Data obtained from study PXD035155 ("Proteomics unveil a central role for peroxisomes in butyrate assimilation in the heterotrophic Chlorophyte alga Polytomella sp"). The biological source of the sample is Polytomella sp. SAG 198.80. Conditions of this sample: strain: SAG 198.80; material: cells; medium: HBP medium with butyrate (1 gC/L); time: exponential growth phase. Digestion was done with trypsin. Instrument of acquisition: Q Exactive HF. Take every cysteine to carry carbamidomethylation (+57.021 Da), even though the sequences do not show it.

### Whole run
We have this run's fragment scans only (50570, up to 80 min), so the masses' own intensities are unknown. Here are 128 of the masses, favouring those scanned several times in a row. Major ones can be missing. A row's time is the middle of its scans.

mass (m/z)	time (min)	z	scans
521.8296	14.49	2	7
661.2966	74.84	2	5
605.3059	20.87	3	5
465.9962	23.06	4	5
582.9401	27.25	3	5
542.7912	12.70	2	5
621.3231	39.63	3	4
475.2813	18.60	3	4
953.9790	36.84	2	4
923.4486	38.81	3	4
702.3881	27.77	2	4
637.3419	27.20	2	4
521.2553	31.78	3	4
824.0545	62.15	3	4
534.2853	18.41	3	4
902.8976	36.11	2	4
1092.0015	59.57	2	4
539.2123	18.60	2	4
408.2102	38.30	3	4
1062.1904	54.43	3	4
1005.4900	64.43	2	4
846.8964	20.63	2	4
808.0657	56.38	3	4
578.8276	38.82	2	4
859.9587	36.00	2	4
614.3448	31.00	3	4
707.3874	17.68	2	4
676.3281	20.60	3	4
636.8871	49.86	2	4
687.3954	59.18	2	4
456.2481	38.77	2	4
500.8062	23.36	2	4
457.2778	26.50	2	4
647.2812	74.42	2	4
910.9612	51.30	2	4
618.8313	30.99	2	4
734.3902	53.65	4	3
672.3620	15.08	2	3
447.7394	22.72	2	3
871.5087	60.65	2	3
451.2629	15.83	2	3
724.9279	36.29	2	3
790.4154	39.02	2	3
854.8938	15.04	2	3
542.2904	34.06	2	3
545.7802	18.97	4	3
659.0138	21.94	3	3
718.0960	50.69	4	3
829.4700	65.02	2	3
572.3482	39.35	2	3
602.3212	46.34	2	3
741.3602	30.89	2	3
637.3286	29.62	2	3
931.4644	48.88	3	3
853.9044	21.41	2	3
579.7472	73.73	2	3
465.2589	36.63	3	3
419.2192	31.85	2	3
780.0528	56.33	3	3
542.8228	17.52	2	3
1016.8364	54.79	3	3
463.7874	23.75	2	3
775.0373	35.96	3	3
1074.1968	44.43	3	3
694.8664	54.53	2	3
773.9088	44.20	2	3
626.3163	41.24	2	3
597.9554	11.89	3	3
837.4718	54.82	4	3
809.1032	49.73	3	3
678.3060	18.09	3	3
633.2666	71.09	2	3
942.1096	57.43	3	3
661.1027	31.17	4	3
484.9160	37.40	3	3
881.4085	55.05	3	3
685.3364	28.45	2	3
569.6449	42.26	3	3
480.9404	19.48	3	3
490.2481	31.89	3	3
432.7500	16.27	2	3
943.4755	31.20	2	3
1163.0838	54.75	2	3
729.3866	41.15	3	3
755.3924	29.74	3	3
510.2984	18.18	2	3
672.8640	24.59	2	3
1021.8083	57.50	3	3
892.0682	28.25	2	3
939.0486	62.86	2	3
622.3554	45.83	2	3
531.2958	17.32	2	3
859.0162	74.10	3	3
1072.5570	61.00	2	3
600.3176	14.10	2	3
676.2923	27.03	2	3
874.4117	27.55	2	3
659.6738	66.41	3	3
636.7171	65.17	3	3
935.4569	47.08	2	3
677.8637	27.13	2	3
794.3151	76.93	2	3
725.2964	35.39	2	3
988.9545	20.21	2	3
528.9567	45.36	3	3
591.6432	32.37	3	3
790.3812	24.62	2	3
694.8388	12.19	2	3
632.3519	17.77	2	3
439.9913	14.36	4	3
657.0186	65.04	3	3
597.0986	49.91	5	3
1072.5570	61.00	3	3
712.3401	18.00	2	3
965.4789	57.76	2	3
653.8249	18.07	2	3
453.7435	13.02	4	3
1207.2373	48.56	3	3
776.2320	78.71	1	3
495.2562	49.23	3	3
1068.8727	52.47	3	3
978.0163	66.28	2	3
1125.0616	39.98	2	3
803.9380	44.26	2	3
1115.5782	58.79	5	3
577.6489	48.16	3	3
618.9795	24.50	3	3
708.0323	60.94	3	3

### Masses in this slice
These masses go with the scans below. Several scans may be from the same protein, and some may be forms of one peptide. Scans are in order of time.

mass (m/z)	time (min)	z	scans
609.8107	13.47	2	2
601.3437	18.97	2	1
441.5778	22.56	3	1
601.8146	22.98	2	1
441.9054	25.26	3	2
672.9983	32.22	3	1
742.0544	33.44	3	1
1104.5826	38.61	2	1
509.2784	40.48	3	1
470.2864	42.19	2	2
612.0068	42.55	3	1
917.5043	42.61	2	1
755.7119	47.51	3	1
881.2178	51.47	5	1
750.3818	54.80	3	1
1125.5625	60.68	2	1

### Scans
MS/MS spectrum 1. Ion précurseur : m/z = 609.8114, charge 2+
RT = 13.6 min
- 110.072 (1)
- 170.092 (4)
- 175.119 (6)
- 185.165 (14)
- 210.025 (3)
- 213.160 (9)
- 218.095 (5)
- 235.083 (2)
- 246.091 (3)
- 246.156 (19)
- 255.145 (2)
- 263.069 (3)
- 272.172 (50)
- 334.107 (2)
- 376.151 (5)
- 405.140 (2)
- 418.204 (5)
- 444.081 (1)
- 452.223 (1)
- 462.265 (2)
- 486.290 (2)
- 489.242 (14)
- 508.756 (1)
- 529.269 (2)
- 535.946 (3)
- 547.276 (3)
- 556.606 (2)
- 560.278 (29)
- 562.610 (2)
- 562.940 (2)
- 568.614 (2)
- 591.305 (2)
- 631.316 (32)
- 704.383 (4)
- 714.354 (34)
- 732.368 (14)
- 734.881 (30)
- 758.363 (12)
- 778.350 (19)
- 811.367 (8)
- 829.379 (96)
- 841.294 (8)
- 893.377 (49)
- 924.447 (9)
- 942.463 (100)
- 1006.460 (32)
Peptide: VIIDM(+15.99)AAAGDAR [confident, 99%]
Protein: Probable acetate kinase (PPAR00522_LOCUS19293, A0A7S0VF08, Polytomella parva)
Peaks accounted for:
y1: 175.12
a2: 185.17
b2: 213.16
y2: 246.16
int(DM(+15.99)A): 334.11
int(IDM(+15.99)): 376.15
int(DM(+15.99)AA): 405.14
y4: 418.20
y5: 489.24
y6: 560.28
y7: 631.32
y8-CH4SO: 714.35
y8: 778.35
y9-CH4SO: 829.38
y9: 893.38
y10-CH4SO: 942.46
y10: 1006.46

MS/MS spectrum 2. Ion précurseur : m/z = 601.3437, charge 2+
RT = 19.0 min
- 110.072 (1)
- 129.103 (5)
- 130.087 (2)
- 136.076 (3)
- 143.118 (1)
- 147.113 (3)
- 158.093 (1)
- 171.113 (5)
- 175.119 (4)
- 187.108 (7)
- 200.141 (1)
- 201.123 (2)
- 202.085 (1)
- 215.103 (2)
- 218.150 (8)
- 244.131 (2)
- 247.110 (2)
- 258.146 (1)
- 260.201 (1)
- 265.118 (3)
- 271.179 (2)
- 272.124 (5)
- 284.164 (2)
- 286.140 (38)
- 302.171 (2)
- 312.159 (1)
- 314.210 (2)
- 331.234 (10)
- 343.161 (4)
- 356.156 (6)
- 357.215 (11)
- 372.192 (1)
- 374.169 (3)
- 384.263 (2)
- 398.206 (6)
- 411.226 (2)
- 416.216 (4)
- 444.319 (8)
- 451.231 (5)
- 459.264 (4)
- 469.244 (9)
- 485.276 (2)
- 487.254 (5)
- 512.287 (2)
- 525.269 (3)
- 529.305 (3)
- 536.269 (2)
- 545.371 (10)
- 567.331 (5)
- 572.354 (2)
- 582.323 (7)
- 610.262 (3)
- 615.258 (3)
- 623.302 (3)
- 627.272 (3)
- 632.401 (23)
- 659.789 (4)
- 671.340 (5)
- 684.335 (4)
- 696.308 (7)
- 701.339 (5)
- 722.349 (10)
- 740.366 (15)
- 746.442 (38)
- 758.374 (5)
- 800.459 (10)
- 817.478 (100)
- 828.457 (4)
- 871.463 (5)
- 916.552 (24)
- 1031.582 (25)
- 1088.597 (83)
Peptide: IGDVANSTLIAK [confident, 99%]
Protein: Probable acetate kinase (PPAR00522_LOCUS19293, A0A7S0VF08, Polytomella parva)
Peaks accounted for:
y1-H2O: 129.10
y1-NH3: 130.09
a2: 143.12
y1: 147.11
b2: 171.11
int(DV-CO): 187.11
y2-H2O: 200.14
y2-NH3: 201.12
int(NS): 202.09
int(DV): 215.10
y2: 218.15
a3: 258.15
int(GDV): 272.12
b3: 286.14
int(STL): 302.17
y3-NH3: 314.21
y3: 331.23
int(GDVA): 343.16
int(ANST): 374.17
int(NSTL): 416.22
y4: 444.32
y5: 545.37
y6: 632.40
b8-H2O: 740.37
y7: 746.44
b8: 758.37
y8-NH3: 800.46
y8: 817.48
b9: 871.46
y9: 916.55
y10: 1031.58
y11: 1088.60

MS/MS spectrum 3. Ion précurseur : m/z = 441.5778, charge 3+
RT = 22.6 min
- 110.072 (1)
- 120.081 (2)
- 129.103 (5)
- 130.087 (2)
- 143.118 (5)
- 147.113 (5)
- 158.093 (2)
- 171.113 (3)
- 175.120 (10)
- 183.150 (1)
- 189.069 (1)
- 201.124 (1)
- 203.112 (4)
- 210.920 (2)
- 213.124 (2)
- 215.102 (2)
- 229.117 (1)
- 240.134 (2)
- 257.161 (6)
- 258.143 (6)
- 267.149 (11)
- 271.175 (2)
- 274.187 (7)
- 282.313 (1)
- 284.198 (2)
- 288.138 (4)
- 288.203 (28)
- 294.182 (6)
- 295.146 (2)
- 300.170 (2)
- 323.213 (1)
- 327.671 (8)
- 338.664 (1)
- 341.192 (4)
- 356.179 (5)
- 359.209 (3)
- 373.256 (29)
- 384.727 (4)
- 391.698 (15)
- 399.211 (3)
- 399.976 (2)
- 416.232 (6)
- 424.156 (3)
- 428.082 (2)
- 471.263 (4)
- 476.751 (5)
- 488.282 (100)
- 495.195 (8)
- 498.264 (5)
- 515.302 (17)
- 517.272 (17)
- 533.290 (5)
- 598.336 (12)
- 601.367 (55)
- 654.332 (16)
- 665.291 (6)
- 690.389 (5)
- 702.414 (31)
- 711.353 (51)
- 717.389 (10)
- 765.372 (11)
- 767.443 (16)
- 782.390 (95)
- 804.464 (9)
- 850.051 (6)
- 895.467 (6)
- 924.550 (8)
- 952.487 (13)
Peptide: SGLLGIAGHNDLR [confident, 99%]
Protein: Probable acetate kinase (PPAR00522_LOCUS19293, A0A7S0VF08, Polytomella parva)
Peaks accounted for:
imm(H): 110.07
int(GL-CO): 143.12
y1-NH3: 158.09
int(GL): 171.11
y1: 175.12
int(DL-CO): 201.12
int(DL): 229.12
b3-H2O: 240.13
b3: 258.14
y2-NH3: 271.18
int(GLL): 284.20
y2: 288.20
y5++: 327.67
y6++: 356.18
y7++: 391.70
int(GHND): 424.16
y9++: 476.75
y4: 517.27
y10++: 533.29
y5: 654.33
y6: 711.35
y7-NH3: 765.37
y7: 782.39
y8: 895.47
y9: 952.49

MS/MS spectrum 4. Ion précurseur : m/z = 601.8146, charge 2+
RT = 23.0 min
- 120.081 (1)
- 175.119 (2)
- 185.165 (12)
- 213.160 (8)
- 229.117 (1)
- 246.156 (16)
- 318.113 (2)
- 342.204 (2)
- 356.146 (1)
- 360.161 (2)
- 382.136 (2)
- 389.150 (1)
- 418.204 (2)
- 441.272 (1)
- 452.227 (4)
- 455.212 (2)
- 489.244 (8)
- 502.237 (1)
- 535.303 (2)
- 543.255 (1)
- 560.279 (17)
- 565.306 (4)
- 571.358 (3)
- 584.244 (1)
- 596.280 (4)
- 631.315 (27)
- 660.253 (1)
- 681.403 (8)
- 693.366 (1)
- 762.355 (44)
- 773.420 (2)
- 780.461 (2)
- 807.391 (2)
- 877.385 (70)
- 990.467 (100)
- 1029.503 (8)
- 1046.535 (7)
Against scan 1, this peptide measures about 15.99 Da lighter. The peaks in common include scan 1's b2, y1, y2, y4, y5, y6 and y7. Moved by the same mass: that scan's y8 to 762.36, y9 to 877.39, y10 to 990.47.
Peptide: VIIDMAAAGDAR [confident, 99%]
Protein: Probable acetate kinase (PPAR00522_LOCUS19293, A0A7S0VF08, Polytomella parva)
Peaks accounted for:
y1: 175.12
a2: 185.17
b2: 213.16
int(ID): 229.12
y2: 246.16
int(DMA): 318.11
int(IID): 342.20
int(IDM): 360.16
int(DMAA): 389.15
y4: 418.20
b4: 441.27
y5: 489.24
y6-NH3: 543.26
y6: 560.28
y7: 631.32
y8: 762.36
y9: 877.39
y10: 990.47

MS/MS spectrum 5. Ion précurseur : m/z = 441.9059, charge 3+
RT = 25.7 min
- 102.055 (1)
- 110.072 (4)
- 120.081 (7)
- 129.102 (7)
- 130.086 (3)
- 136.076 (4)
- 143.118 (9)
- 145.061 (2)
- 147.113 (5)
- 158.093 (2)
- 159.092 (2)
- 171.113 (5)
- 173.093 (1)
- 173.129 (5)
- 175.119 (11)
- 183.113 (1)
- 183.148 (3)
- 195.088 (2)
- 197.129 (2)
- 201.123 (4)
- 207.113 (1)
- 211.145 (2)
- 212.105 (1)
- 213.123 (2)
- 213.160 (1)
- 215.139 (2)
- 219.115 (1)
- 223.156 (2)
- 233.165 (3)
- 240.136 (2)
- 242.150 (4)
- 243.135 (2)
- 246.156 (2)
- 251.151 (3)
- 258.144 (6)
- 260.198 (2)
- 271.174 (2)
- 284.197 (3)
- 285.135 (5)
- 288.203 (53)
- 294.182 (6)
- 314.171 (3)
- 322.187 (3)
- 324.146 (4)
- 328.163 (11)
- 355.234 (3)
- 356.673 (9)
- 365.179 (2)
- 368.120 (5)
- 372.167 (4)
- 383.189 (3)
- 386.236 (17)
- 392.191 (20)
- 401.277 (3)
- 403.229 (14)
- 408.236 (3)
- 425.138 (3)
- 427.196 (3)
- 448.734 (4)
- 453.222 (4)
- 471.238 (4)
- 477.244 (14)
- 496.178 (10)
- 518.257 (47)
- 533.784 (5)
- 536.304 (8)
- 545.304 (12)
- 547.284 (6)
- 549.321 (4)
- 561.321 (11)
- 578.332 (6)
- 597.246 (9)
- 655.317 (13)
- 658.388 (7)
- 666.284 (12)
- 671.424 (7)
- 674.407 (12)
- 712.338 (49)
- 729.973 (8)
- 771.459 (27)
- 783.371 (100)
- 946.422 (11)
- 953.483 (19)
Relative to scan 3, this peptide measures about 0.98 Da heavier. The peaks in common include scan 3's b3, y1 and y2. Shifted by that mass, divided by the ion's charge: that scan's y4 to 518.26, y5 to 655.32, y5++ to 328.16, y6 to 712.34, y6++ to 356.67.
Peptide: SGLLGIAGHN(+0.98)DLR [confident, 99%]
Protein: Probable acetate kinase (PPAR00522_LOCUS19293, A0A7S0VF08, Polytomella parva)
Peaks accounted for:
imm(H): 110.07
int(GL-CO): 143.12
b2: 145.06
y1-NH3: 158.09
int(GL): 171.11
y1: 175.12
int(GH): 195.09
b3-H2O: 240.14
int(GIA): 242.15
b3: 258.14
y2-NH3: 271.17
int(GLL): 284.20
y2: 288.20
y5++: 328.16
int(LGIA): 355.23
y6++: 356.67
int(HN(+0.98)D): 368.12
y7-H2O++: 383.19
y7++: 392.19
y3: 403.23
y8++: 448.73
y9++: 477.24
y4: 518.26
y10++: 533.78
y5: 655.32
y6: 712.34
y7: 783.37
y9: 953.48

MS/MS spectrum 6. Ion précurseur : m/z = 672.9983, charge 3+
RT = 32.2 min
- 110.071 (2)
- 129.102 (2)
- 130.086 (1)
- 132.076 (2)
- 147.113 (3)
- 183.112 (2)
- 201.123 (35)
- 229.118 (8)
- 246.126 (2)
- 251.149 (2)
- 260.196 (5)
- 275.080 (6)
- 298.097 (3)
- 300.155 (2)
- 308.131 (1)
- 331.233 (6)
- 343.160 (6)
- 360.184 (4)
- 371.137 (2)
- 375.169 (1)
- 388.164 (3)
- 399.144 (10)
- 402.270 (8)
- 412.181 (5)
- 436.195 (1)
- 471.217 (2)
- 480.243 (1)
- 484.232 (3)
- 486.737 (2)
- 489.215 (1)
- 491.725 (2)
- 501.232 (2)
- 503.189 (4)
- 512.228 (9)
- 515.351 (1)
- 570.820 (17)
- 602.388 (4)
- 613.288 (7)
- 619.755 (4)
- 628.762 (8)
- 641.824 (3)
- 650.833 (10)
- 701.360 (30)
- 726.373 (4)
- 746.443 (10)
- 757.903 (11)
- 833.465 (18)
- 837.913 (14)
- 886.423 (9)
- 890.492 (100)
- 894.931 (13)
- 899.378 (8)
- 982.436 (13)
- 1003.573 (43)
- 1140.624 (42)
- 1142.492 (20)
Peptide: DLNCITCHLGSGSSIAAIK [confident, 99%]
Protein: Probable acetate kinase (PPAR00522_LOCUS19293, A0A7S0VF08, Polytomella parva)
Peaks accounted for:
imm(H): 110.07
y1-H2O: 129.10
y1-NH3: 130.09
y1: 147.11
a2: 201.12
b2: 229.12
int(HL): 251.15
y2: 260.20
int(NC): 275.08
int(CH): 298.10
y3: 331.23
b3: 343.16
int(CIT): 375.17
int(LNC): 388.16
int(TCH): 399.14
y4: 402.27
int(NCIT): 489.22
b4: 503.19
int(ITCH): 512.23
y5: 515.35
y12++: 570.82
y6: 602.39
y13-H2O++: 641.82
y13++: 650.83
y14++: 701.36
y8: 746.44
y15++: 757.90
y9: 833.47
y16++: 837.91
y17-NH3++: 886.42
y10: 890.49
y17++: 894.93
y11: 1003.57
y12: 1140.62

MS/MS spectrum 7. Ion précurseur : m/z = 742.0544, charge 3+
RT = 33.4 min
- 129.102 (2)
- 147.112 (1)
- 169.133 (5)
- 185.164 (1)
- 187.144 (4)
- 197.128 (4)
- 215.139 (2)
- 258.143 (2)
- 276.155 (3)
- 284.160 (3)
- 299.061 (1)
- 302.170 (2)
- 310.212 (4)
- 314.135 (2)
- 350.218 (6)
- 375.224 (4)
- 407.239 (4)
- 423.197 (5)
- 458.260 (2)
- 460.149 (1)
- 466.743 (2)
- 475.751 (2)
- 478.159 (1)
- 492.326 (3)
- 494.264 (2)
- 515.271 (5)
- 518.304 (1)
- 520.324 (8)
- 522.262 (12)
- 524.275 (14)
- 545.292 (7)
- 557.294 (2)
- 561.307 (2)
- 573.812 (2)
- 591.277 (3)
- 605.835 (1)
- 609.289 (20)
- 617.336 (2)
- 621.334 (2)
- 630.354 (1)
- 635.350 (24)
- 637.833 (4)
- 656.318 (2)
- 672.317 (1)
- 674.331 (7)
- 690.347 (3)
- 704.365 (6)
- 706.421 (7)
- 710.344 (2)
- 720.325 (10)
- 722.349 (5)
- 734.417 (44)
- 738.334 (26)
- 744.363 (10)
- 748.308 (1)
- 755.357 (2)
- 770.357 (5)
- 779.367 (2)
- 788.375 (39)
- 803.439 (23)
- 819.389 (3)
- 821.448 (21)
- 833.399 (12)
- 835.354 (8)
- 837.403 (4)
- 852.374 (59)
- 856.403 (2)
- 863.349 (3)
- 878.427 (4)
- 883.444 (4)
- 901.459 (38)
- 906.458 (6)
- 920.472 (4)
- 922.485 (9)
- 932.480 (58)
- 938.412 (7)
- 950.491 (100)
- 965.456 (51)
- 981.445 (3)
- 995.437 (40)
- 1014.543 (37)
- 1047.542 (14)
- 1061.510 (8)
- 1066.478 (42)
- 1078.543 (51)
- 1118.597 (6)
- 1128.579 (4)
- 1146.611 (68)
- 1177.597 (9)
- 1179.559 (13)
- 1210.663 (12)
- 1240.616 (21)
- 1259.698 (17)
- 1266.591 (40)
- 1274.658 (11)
Peptide: IVHGLDVSEPVLLNESM(+15.99)VEK [confident, 99%]
Protein: Probable acetate kinase (PPAR00522_LOCUS19293, A0A7S0VF08, Polytomella parva)
Peaks accounted for:
y1-H2O: 129.10
y1: 147.11
int(PV-CO): 169.13
a2: 185.16
int(PV): 197.13
y2-H2O: 258.14
y2: 276.16
int(PVL): 310.21
int(SEP): 314.14
b3: 350.22
y3: 375.22
b4: 407.24
int(HGLD): 423.20
y4-CH4SO: 458.26
b9-H2O++: 466.74
b9++: 475.75
int(NESM(+15.99)): 478.16
a5: 492.33
b10-H2O++: 515.27
b5: 520.32
y4: 522.26
b10++: 524.28
y5-CH4SO: 545.29
b11++: 573.81
y5-H2O: 591.28
y11-CH4SO++: 605.84
y5: 609.29
b6-H2O: 617.34
b12++: 630.35
b6: 635.35
y11++: 637.83
y6-CH4SO: 674.33
a7: 706.42
y6-H2O: 720.33
b7: 734.42
y6: 738.33
y7-CH4SO: 788.38
b8-H2O: 803.44
b8: 821.45
y7-NH3: 835.35
y7: 852.37
y8-CH4SO: 901.46
b9-H2O: 932.48
b9: 950.49
y8: 965.46
y9-CH4SO: 1014.54
b10: 1047.54
y9-NH3: 1061.51
y9: 1078.54
b11: 1146.61
y10: 1177.60
y11-CH4SO: 1210.66
b12: 1259.70
y11: 1274.66

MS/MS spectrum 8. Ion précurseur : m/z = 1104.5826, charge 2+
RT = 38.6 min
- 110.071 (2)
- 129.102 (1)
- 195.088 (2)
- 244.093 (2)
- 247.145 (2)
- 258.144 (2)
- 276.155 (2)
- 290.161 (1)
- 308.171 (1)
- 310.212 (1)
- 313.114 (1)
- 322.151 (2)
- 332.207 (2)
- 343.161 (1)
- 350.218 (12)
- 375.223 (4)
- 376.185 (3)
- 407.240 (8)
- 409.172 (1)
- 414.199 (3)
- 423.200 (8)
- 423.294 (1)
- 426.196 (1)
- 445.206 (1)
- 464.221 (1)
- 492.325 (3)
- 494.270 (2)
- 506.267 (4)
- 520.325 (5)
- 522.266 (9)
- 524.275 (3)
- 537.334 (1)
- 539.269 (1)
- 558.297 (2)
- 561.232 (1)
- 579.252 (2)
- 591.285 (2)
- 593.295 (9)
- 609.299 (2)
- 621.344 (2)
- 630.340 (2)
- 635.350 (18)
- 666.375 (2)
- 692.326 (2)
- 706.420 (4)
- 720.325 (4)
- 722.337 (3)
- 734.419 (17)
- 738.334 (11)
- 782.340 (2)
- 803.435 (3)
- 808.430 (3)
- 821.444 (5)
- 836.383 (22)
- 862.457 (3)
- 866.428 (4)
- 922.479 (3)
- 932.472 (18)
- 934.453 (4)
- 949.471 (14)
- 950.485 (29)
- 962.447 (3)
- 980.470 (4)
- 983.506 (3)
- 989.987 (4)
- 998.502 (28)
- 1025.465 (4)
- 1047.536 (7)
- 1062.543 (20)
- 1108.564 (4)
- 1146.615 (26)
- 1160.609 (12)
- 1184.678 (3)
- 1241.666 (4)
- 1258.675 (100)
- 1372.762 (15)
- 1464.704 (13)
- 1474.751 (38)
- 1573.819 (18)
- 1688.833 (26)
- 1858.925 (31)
Compared with scan 7, the neutral mass is about 15.99 Da lighter. Shared peaks include scan 7's b7, b8, b9, b10, b10++, b11, y2 and y3. Shifted by that mass: that scan's y4 to 506.27, y5 to 593.30, y6 to 722.34, y7 to 836.38, y8 to 949.47.
Peptide: IVHGLDVSEPVLLNESMVEK [confident, 99%]
Protein: Probable acetate kinase (PPAR00522_LOCUS19293, A0A7S0VF08, Polytomella parva)
Peaks accounted for:
imm(H): 110.07
y1-H2O: 129.10
int(HG): 195.09
int(NE): 244.09
y2-H2O: 258.14
y2: 276.16
int(HGL): 308.17
int(PVL): 310.21
b3-H2O: 332.21
b3: 350.22
y3: 375.22
b4: 407.24
int(HGLD): 423.20
int(PVLL): 423.29
a5: 492.33
y4: 506.27
b5: 520.33
b10++: 524.28
y5: 593.30
b12-H2O++: 621.34
b6: 635.35
a7: 706.42
y6: 722.34
b7: 734.42
b8-H2O: 803.44
b15++: 808.43
b8: 821.44
y7: 836.38
b9-H2O: 932.47
y8: 949.47
b9: 950.49
y18-NH3++: 989.99
y18++: 998.50
b10: 1047.54
y9: 1062.54
b11: 1146.62
b12-H2O: 1241.67
y11: 1258.68
b13: 1372.76
y13: 1474.75
y14: 1573.82
y15: 1688.83
y17: 1858.93

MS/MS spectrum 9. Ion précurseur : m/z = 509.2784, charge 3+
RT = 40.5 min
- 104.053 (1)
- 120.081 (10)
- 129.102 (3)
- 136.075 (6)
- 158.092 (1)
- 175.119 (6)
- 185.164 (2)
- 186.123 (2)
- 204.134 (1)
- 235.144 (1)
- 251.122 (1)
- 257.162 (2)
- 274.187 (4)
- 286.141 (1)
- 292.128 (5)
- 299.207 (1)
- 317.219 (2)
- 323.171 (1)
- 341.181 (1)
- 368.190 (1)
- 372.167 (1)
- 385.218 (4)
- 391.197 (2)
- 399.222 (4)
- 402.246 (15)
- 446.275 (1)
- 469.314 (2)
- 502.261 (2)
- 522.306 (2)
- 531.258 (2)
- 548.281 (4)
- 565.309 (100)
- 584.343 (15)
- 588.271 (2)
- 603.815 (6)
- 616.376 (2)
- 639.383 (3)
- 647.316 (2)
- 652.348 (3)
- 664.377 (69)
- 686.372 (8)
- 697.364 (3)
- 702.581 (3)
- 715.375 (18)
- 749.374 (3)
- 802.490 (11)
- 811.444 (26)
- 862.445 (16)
Peptide: GKLGLDMFVYQVR [confident, 99%]
Protein: Probable acetate kinase (PPAR00522_LOCUS19293, A0A7S0VF08, Polytomella parva)
Peaks accounted for:
imm(M): 104.05
imm(F): 120.08
imm(Y): 136.08
y1-NH3: 158.09
y1: 175.12
b2: 186.12
y2-NH3: 257.16
y2: 274.19
int(GLD): 286.14
int(YQ): 292.13
b3: 299.21
y3-NH3: 385.22
int(VYQ): 391.20
int(LGLD): 399.22
y3: 402.25
b5: 469.31
y4-NH3: 548.28
y4: 565.31
b6: 584.34
y5: 664.38
b7-H2O: 697.36
b7: 715.38
y6: 811.44
b8: 862.45

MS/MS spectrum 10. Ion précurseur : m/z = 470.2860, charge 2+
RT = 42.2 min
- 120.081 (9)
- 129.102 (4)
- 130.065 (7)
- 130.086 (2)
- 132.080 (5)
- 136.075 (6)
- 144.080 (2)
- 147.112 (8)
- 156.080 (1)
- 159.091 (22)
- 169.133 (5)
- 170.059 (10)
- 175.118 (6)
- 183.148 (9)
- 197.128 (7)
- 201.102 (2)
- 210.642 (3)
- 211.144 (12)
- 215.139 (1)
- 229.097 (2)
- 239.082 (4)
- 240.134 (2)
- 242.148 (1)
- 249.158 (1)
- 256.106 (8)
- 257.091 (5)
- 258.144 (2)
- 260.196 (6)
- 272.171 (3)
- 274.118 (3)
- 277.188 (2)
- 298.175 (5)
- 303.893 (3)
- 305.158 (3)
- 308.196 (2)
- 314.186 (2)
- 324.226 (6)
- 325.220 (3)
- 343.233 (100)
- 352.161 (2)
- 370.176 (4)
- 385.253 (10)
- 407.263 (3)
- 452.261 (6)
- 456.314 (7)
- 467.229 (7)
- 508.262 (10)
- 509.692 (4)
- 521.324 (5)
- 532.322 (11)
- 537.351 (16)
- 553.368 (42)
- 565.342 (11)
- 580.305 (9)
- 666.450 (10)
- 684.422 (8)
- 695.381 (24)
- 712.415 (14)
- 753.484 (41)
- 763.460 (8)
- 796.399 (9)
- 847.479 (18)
Peptide: WSLPIPVK [confident, 99%]
Protein: Probable acetate kinase (PPAR00522_LOCUS19293, A0A7S0VF08, Polytomella parva)
Peaks accounted for:
y1-H2O: 129.10
y1-NH3: 130.09
y1: 147.11
imm(W): 159.09
int(PV-CO): 169.13
int(LP-CO): 183.15
int(PV): 197.13
int(LP): 211.14
b2-H2O: 256.11
b2: 274.12
y5++: 277.19
int(SLP): 298.18
int(PIP): 308.20
int(LPI): 324.23
y6-NH3++: 325.22
y3: 343.23
int(PIPV): 407.26
y4: 456.31
y5: 553.37
y6: 666.45
y7: 753.48
Probably mixed in: PRPTIFYFPLR, 3+, precursor 469.60. Ions: y1 175.12, y3 385.25, b4 452.26, y4 532.32, b5 565.34, y5 695.38, b6 712.42

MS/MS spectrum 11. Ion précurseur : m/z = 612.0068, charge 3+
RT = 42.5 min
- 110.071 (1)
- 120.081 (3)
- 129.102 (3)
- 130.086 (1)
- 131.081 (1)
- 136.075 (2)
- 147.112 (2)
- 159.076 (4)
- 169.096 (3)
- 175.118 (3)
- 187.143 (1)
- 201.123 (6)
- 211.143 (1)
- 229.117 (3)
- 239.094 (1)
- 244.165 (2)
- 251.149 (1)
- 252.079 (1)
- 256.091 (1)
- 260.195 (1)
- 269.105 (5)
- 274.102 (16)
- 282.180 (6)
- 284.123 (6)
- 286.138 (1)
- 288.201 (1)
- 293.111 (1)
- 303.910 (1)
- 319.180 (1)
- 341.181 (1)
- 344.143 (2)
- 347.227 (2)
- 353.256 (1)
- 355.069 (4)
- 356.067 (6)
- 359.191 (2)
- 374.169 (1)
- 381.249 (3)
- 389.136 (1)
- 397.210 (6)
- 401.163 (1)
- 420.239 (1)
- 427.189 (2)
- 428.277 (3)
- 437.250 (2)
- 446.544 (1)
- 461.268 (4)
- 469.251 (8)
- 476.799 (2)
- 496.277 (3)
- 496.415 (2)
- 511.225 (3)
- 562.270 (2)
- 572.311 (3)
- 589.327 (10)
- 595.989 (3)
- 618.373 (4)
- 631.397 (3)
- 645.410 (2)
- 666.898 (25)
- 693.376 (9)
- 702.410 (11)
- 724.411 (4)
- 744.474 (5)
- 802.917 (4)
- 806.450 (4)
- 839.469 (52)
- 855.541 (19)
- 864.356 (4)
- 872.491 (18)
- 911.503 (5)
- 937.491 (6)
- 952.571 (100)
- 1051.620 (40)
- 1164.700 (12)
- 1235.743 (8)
Peptide: TGDIDPALVLHLQNSLK [confident, 99%]
Protein: Probable acetate kinase (PPAR00522_LOCUS19293, A0A7S0VF08, Polytomella parva)
Peaks accounted for:
imm(H): 110.07
y1-H2O: 129.10
y1-NH3: 130.09
a2: 131.08
y1: 147.11
b2: 159.08
int(PA): 169.10
int(SL): 201.12
int(DI): 229.12
int(LH): 251.15
b3-H2O: 256.09
y2: 260.20
b3: 274.10
int(PAL): 282.18
int(DPA): 284.12
int(GDI): 286.14
int(DID): 344.14
y3: 347.23
int(PALV): 381.25
int(GDID): 401.16
y7++: 420.24
y4: 461.27
y5: 589.33
y11++: 618.37
y12++: 666.90
y6: 702.41
y13++: 724.41
y7: 839.47
y9: 1051.62
y10: 1164.70
y11: 1235.74

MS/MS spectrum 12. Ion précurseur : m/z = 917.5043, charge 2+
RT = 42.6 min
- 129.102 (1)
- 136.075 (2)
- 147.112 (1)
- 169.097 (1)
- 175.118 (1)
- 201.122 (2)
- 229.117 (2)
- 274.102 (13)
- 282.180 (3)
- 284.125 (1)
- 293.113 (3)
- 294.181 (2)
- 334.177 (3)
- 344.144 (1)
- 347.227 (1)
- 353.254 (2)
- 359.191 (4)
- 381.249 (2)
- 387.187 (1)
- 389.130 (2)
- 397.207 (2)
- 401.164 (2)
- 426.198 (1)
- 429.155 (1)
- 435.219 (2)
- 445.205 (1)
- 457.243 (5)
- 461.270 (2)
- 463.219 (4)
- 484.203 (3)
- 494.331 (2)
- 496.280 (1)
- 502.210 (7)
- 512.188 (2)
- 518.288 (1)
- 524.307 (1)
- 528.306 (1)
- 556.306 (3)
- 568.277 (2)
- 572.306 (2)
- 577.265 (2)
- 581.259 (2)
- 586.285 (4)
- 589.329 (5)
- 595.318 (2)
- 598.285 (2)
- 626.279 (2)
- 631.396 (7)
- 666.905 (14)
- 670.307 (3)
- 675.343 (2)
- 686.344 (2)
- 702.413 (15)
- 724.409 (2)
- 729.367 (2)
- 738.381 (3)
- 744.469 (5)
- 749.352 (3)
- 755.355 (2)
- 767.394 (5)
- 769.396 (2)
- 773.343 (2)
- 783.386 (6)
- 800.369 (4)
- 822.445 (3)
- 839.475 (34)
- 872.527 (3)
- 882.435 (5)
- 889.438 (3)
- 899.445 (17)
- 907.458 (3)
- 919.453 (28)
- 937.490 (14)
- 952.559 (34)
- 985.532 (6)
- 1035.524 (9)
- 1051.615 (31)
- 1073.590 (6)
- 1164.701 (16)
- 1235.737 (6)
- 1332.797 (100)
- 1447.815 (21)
The same neutral mass as scan 11, at another charge and at about the same time. Recurring here: that scan's y5, y6, y7, y9, y10, y11, y12++ and y13++.
Peptide: TGDIDPALVLHLQNSLK [confident, 99%]
Protein: Probable acetate kinase (PPAR00522_LOCUS19293, A0A7S0VF08, Polytomella parva)
Peaks accounted for:
y1-H2O: 129.10
y1: 147.11
int(PA): 169.10
int(SL): 201.12
int(DI): 229.12
b3: 274.10
int(PAL): 282.18
int(DPA): 284.13
int(DID): 344.14
y3: 347.23
a4: 359.19
int(PALV): 381.25
b4: 387.19
int(IDPA): 397.21
int(GDID): 401.16
y4: 461.27
b5-H2O: 484.20
int(PALVL): 494.33
b5: 502.21
y5-NH3: 572.31
b6-H2O: 581.26
y5: 589.33
y12++: 666.91
b7: 670.31
y6: 702.41
y13++: 724.41
b8: 783.39
y7-NH3: 822.45
y7: 839.48
y8: 952.56
y9: 1051.62
y10: 1164.70
y11: 1235.74
y12: 1332.80
y13: 1447.82
Probably mixed in: KQEAVEDVPCGNTVALVGLDQYITK, 3+, precursor 916.47. Ions: y4 524.31, b5 556.31, y6 767.39, b8 899.45, y8 937.49

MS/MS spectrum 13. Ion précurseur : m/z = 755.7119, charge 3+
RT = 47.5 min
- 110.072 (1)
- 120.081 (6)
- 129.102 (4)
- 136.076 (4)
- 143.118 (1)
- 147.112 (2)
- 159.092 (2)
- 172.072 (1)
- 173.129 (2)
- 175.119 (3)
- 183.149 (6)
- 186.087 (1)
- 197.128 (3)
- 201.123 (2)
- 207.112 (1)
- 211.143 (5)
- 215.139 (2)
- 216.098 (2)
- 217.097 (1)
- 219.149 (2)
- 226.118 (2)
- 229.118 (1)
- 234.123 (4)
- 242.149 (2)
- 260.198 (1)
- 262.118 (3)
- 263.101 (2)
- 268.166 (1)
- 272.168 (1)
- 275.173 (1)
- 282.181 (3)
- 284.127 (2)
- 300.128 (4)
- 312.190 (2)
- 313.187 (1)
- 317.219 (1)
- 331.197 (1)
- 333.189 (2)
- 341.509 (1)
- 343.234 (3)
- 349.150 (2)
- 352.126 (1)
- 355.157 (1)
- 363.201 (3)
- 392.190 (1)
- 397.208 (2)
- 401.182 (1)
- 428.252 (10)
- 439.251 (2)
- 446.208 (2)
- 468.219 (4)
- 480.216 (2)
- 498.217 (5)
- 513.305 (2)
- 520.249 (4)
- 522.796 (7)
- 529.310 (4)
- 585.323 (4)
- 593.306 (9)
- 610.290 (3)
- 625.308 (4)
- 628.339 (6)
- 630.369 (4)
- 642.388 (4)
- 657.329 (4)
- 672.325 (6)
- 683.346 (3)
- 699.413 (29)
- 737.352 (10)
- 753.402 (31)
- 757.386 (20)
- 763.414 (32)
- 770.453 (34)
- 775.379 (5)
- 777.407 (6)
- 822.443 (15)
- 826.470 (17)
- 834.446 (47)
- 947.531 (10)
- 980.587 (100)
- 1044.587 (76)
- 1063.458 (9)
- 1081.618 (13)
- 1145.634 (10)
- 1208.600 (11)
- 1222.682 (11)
Peptide: NGQSVDTTM(+15.99)GLTPLAGLIM(+15.99)GTR [confident, 99%]
Protein: Probable acetate kinase (PPAR00522_LOCUS19293, A0A7S0VF08, Polytomella parva)
Peaks accounted for:
b2: 172.07
y1: 175.12
int(LAG): 242.15
int(PLA): 282.18
b3: 300.13
int(LTP): 312.19
y3: 333.19
b5-H2O: 468.22
y4: 480.22
y10++: 522.80
y5-CH4SO: 529.31
y5: 593.31
y6-CH4SO: 642.39
y7-CH4SO: 699.41
y7: 763.41
y8-CH4SO: 770.45
y8: 834.45
y9: 947.53
y10-CH4SO: 980.59
y10: 1044.59
y11: 1145.63

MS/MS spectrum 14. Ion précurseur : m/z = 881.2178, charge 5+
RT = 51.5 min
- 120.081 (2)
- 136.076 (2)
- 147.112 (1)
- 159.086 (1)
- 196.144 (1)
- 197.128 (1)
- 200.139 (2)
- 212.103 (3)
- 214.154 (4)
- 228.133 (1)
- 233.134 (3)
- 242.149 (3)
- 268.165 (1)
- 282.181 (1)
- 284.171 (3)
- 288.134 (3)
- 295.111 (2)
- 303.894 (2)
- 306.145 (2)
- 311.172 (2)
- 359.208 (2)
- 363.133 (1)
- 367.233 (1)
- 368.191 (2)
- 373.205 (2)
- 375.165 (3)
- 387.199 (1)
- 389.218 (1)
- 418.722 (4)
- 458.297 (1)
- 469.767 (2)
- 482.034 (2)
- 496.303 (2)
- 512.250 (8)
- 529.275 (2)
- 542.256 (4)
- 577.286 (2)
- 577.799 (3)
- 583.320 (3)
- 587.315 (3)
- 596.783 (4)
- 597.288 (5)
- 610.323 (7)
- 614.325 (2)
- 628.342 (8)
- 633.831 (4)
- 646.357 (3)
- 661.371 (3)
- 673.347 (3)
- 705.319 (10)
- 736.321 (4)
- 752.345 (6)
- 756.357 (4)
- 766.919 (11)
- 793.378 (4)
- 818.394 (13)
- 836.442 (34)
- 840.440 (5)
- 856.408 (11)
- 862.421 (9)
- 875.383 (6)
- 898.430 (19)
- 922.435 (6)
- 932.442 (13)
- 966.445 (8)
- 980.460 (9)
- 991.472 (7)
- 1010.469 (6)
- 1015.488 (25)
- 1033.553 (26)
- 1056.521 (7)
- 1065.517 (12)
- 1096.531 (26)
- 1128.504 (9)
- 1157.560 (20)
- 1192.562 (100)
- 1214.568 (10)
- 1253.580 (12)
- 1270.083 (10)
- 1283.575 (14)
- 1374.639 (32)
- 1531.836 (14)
Peptide: QIFGTVPNVGVFDTAYHQTMPAHAFM(+15.99)YGLPYNLYEEHK [tentative, 45%]; alternatively QIFGTVPNVGVFDTAYHQTM(+15.99)PAHAFMYGLPYNLYEEHK [tentative, 45%]
Protein: Probable acetate kinase (PPAR00522_LOCUS19293, A0A7S0VF08, Polytomella parva)
Fragments explained for the leading candidate:
imm(F): 120.08
imm(Y): 136.08
y1: 147.11
a2: 214.15
b2: 242.15
int(GLP): 268.17
y2: 284.17
int(FGT-H2O): 288.13
int(FGT): 306.15
int(VPN): 311.17
int(PNVG): 368.19
int(PYN): 375.17
b3: 389.22
b5-H2O: 529.28
y4: 542.26
y9++: 596.78
int(PNVGVF): 614.33
b6-H2O: 628.34
b6: 646.36
y5: 705.32
y6: 818.39
y7: 932.44
b31+++: 1157.56
y9: 1192.56
y20++: 1214.57
y21-NH3++: 1270.08

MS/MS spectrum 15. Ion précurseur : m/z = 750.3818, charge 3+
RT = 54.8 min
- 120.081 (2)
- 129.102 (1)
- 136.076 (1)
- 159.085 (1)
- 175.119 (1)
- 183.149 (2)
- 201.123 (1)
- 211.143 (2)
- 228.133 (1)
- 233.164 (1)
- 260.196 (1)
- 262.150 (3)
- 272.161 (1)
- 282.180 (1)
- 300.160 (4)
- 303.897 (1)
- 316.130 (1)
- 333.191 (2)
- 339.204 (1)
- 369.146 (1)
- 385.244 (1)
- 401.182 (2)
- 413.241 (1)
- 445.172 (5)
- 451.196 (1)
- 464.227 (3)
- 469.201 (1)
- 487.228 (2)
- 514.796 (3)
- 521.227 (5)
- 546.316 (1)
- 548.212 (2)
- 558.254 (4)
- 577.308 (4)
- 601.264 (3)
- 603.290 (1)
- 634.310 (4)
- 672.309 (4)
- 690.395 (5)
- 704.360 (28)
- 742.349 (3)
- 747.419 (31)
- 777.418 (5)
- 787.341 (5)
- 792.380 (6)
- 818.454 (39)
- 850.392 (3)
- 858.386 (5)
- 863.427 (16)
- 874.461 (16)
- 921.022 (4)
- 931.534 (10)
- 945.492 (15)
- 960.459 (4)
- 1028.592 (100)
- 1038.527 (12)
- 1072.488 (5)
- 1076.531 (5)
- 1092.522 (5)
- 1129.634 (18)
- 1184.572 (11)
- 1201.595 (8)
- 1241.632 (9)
Compared with scan 13, this peptide measures about 15.99 Da lighter. Recurring here: that scan's y1 and y3. Shifted by that mass: scan 13's y4 to 464.23, y5 to 577.31, y7 to 747.42, y8 to 818.45, y9 to 931.53.
Peptide: NGQSVDTTM(+15.99)GLTPLAGLIMGTR [confident, 99%]
Protein: Probable acetate kinase (PPAR00522_LOCUS19293, A0A7S0VF08, Polytomella parva)
Peaks accounted for:
y1: 175.12
int(PL-CO): 183.15
int(PL): 211.14
int(GLT): 272.16
int(PLA): 282.18
y3: 333.19
int(PLAG): 339.20
b4-H2O: 369.15
y4: 464.23
b5-NH3: 469.20
y10++: 514.80
y5: 577.31
b6: 601.26
y6: 690.40
y7: 747.42
y8: 818.45
y9: 931.53
y10: 1028.59
y11: 1129.63

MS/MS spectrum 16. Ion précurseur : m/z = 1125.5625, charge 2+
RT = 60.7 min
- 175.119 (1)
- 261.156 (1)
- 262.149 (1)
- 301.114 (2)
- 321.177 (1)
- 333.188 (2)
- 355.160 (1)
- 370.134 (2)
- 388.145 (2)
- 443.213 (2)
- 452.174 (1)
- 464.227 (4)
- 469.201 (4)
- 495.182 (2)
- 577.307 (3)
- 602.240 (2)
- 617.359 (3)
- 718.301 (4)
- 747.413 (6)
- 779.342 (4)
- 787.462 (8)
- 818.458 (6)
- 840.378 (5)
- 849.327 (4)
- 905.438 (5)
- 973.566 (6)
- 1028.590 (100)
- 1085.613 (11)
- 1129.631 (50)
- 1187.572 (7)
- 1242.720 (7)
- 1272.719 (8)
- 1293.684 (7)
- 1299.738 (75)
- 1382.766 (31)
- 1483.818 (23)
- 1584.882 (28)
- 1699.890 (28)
Against scan 15, this peptide measures about 0.99 Da heavier. The peaks in common include that scan's y1, y3, y4, y5, y7, y8, y10 and y11. Moved by the same mass: that scan's b6 to 602.24.
Peptide: N(+0.98)GQSVDTTM(+15.99)GLTPLAGLIMGTR [confident, 98%]
Protein: Probable acetate kinase (PPAR00522_LOCUS19293, A0A7S0VF08, Polytomella parva)
Peaks accounted for:
y1: 175.12
b3: 301.11
y3: 333.19
b4-H2O: 370.13
b4: 388.15
y4: 464.23
b5-H2O: 469.20
y5: 577.31
b6: 602.24
y7: 747.41
y8: 818.46
y10: 1028.59
y11: 1129.63
y12: 1242.72
y13: 1299.74
y15-CH4SO: 1483.82
y16-CH4SO: 1584.88
y17-CH4SO: 1699.89

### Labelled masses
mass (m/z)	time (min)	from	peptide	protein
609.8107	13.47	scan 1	VIIDM(+15.99)AAAGDAR	Probable acetate kinase (A0A7S0VF08)
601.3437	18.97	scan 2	IGDVANSTLIAK	Probable acetate kinase (A0A7S0VF08)
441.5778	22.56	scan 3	SGLLGIAGHNDLR	Probable acetate kinase (A0A7S0VF08)
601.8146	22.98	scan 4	VIIDMAAAGDAR	Probable acetate kinase (A0A7S0VF08)
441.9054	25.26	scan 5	SGLLGIAGHN(+0.98)DLR	Probable acetate kinase (A0A7S0VF08)
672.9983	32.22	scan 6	DLNCITCHLGSGSSIAAIK	Probable acetate kinase (A0A7S0VF08)
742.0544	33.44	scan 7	IVHGLDVSEPVLLNESM(+15.99)VEK	Probable acetate kinase (A0A7S0VF08)
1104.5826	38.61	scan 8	IVHGLDVSEPVLLNESMVEK	Probable acetate kinase (A0A7S0VF08)
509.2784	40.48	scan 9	GKLGLDMFVYQVR	Probable acetate kinase (A0A7S0VF08)
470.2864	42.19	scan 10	WSLPIPVK	Probable acetate kinase (A0A7S0VF08)
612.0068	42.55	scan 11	TGDIDPALVLHLQNSLK	Probable acetate kinase (A0A7S0VF08)
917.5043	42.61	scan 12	TGDIDPALVLHLQNSLK	Probable acetate kinase (A0A7S0VF08)
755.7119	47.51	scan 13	NGQSVDTTM(+15.99)GLTPLAGLIM(+15.99)GTR	Probable acetate kinase (A0A7S0VF08)
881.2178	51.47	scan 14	QIFGTVPNVGVFDTAYHQTMPAHAFM(+15.99)YGLPYNLYEEHK (site uncertain)	Probable acetate kinase (A0A7S0VF08)
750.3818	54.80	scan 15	NGQSVDTTM(+15.99)GLTPLAGLIMGTR	Probable acetate kinase (A0A7S0VF08)
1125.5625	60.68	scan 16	N(+0.98)GQSVDTTM(+15.99)GLTPLAGLIMGTR	Probable acetate kinase (A0A7S0VF08)

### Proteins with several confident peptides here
- Scans 1, 2, 3, 4, 5, 6, 7, 8, 9, 10, 11, 12, 13, 14, 15 and 16: 10 peptides of Probable acetate kinase (PPAR00522_LOCUS19293, A0A7S0VF08, Polytomella parva). These scans cover residues 43-54, 64-71, 103-122, 146-183, 211-268 and 282-319 of its 412 residues.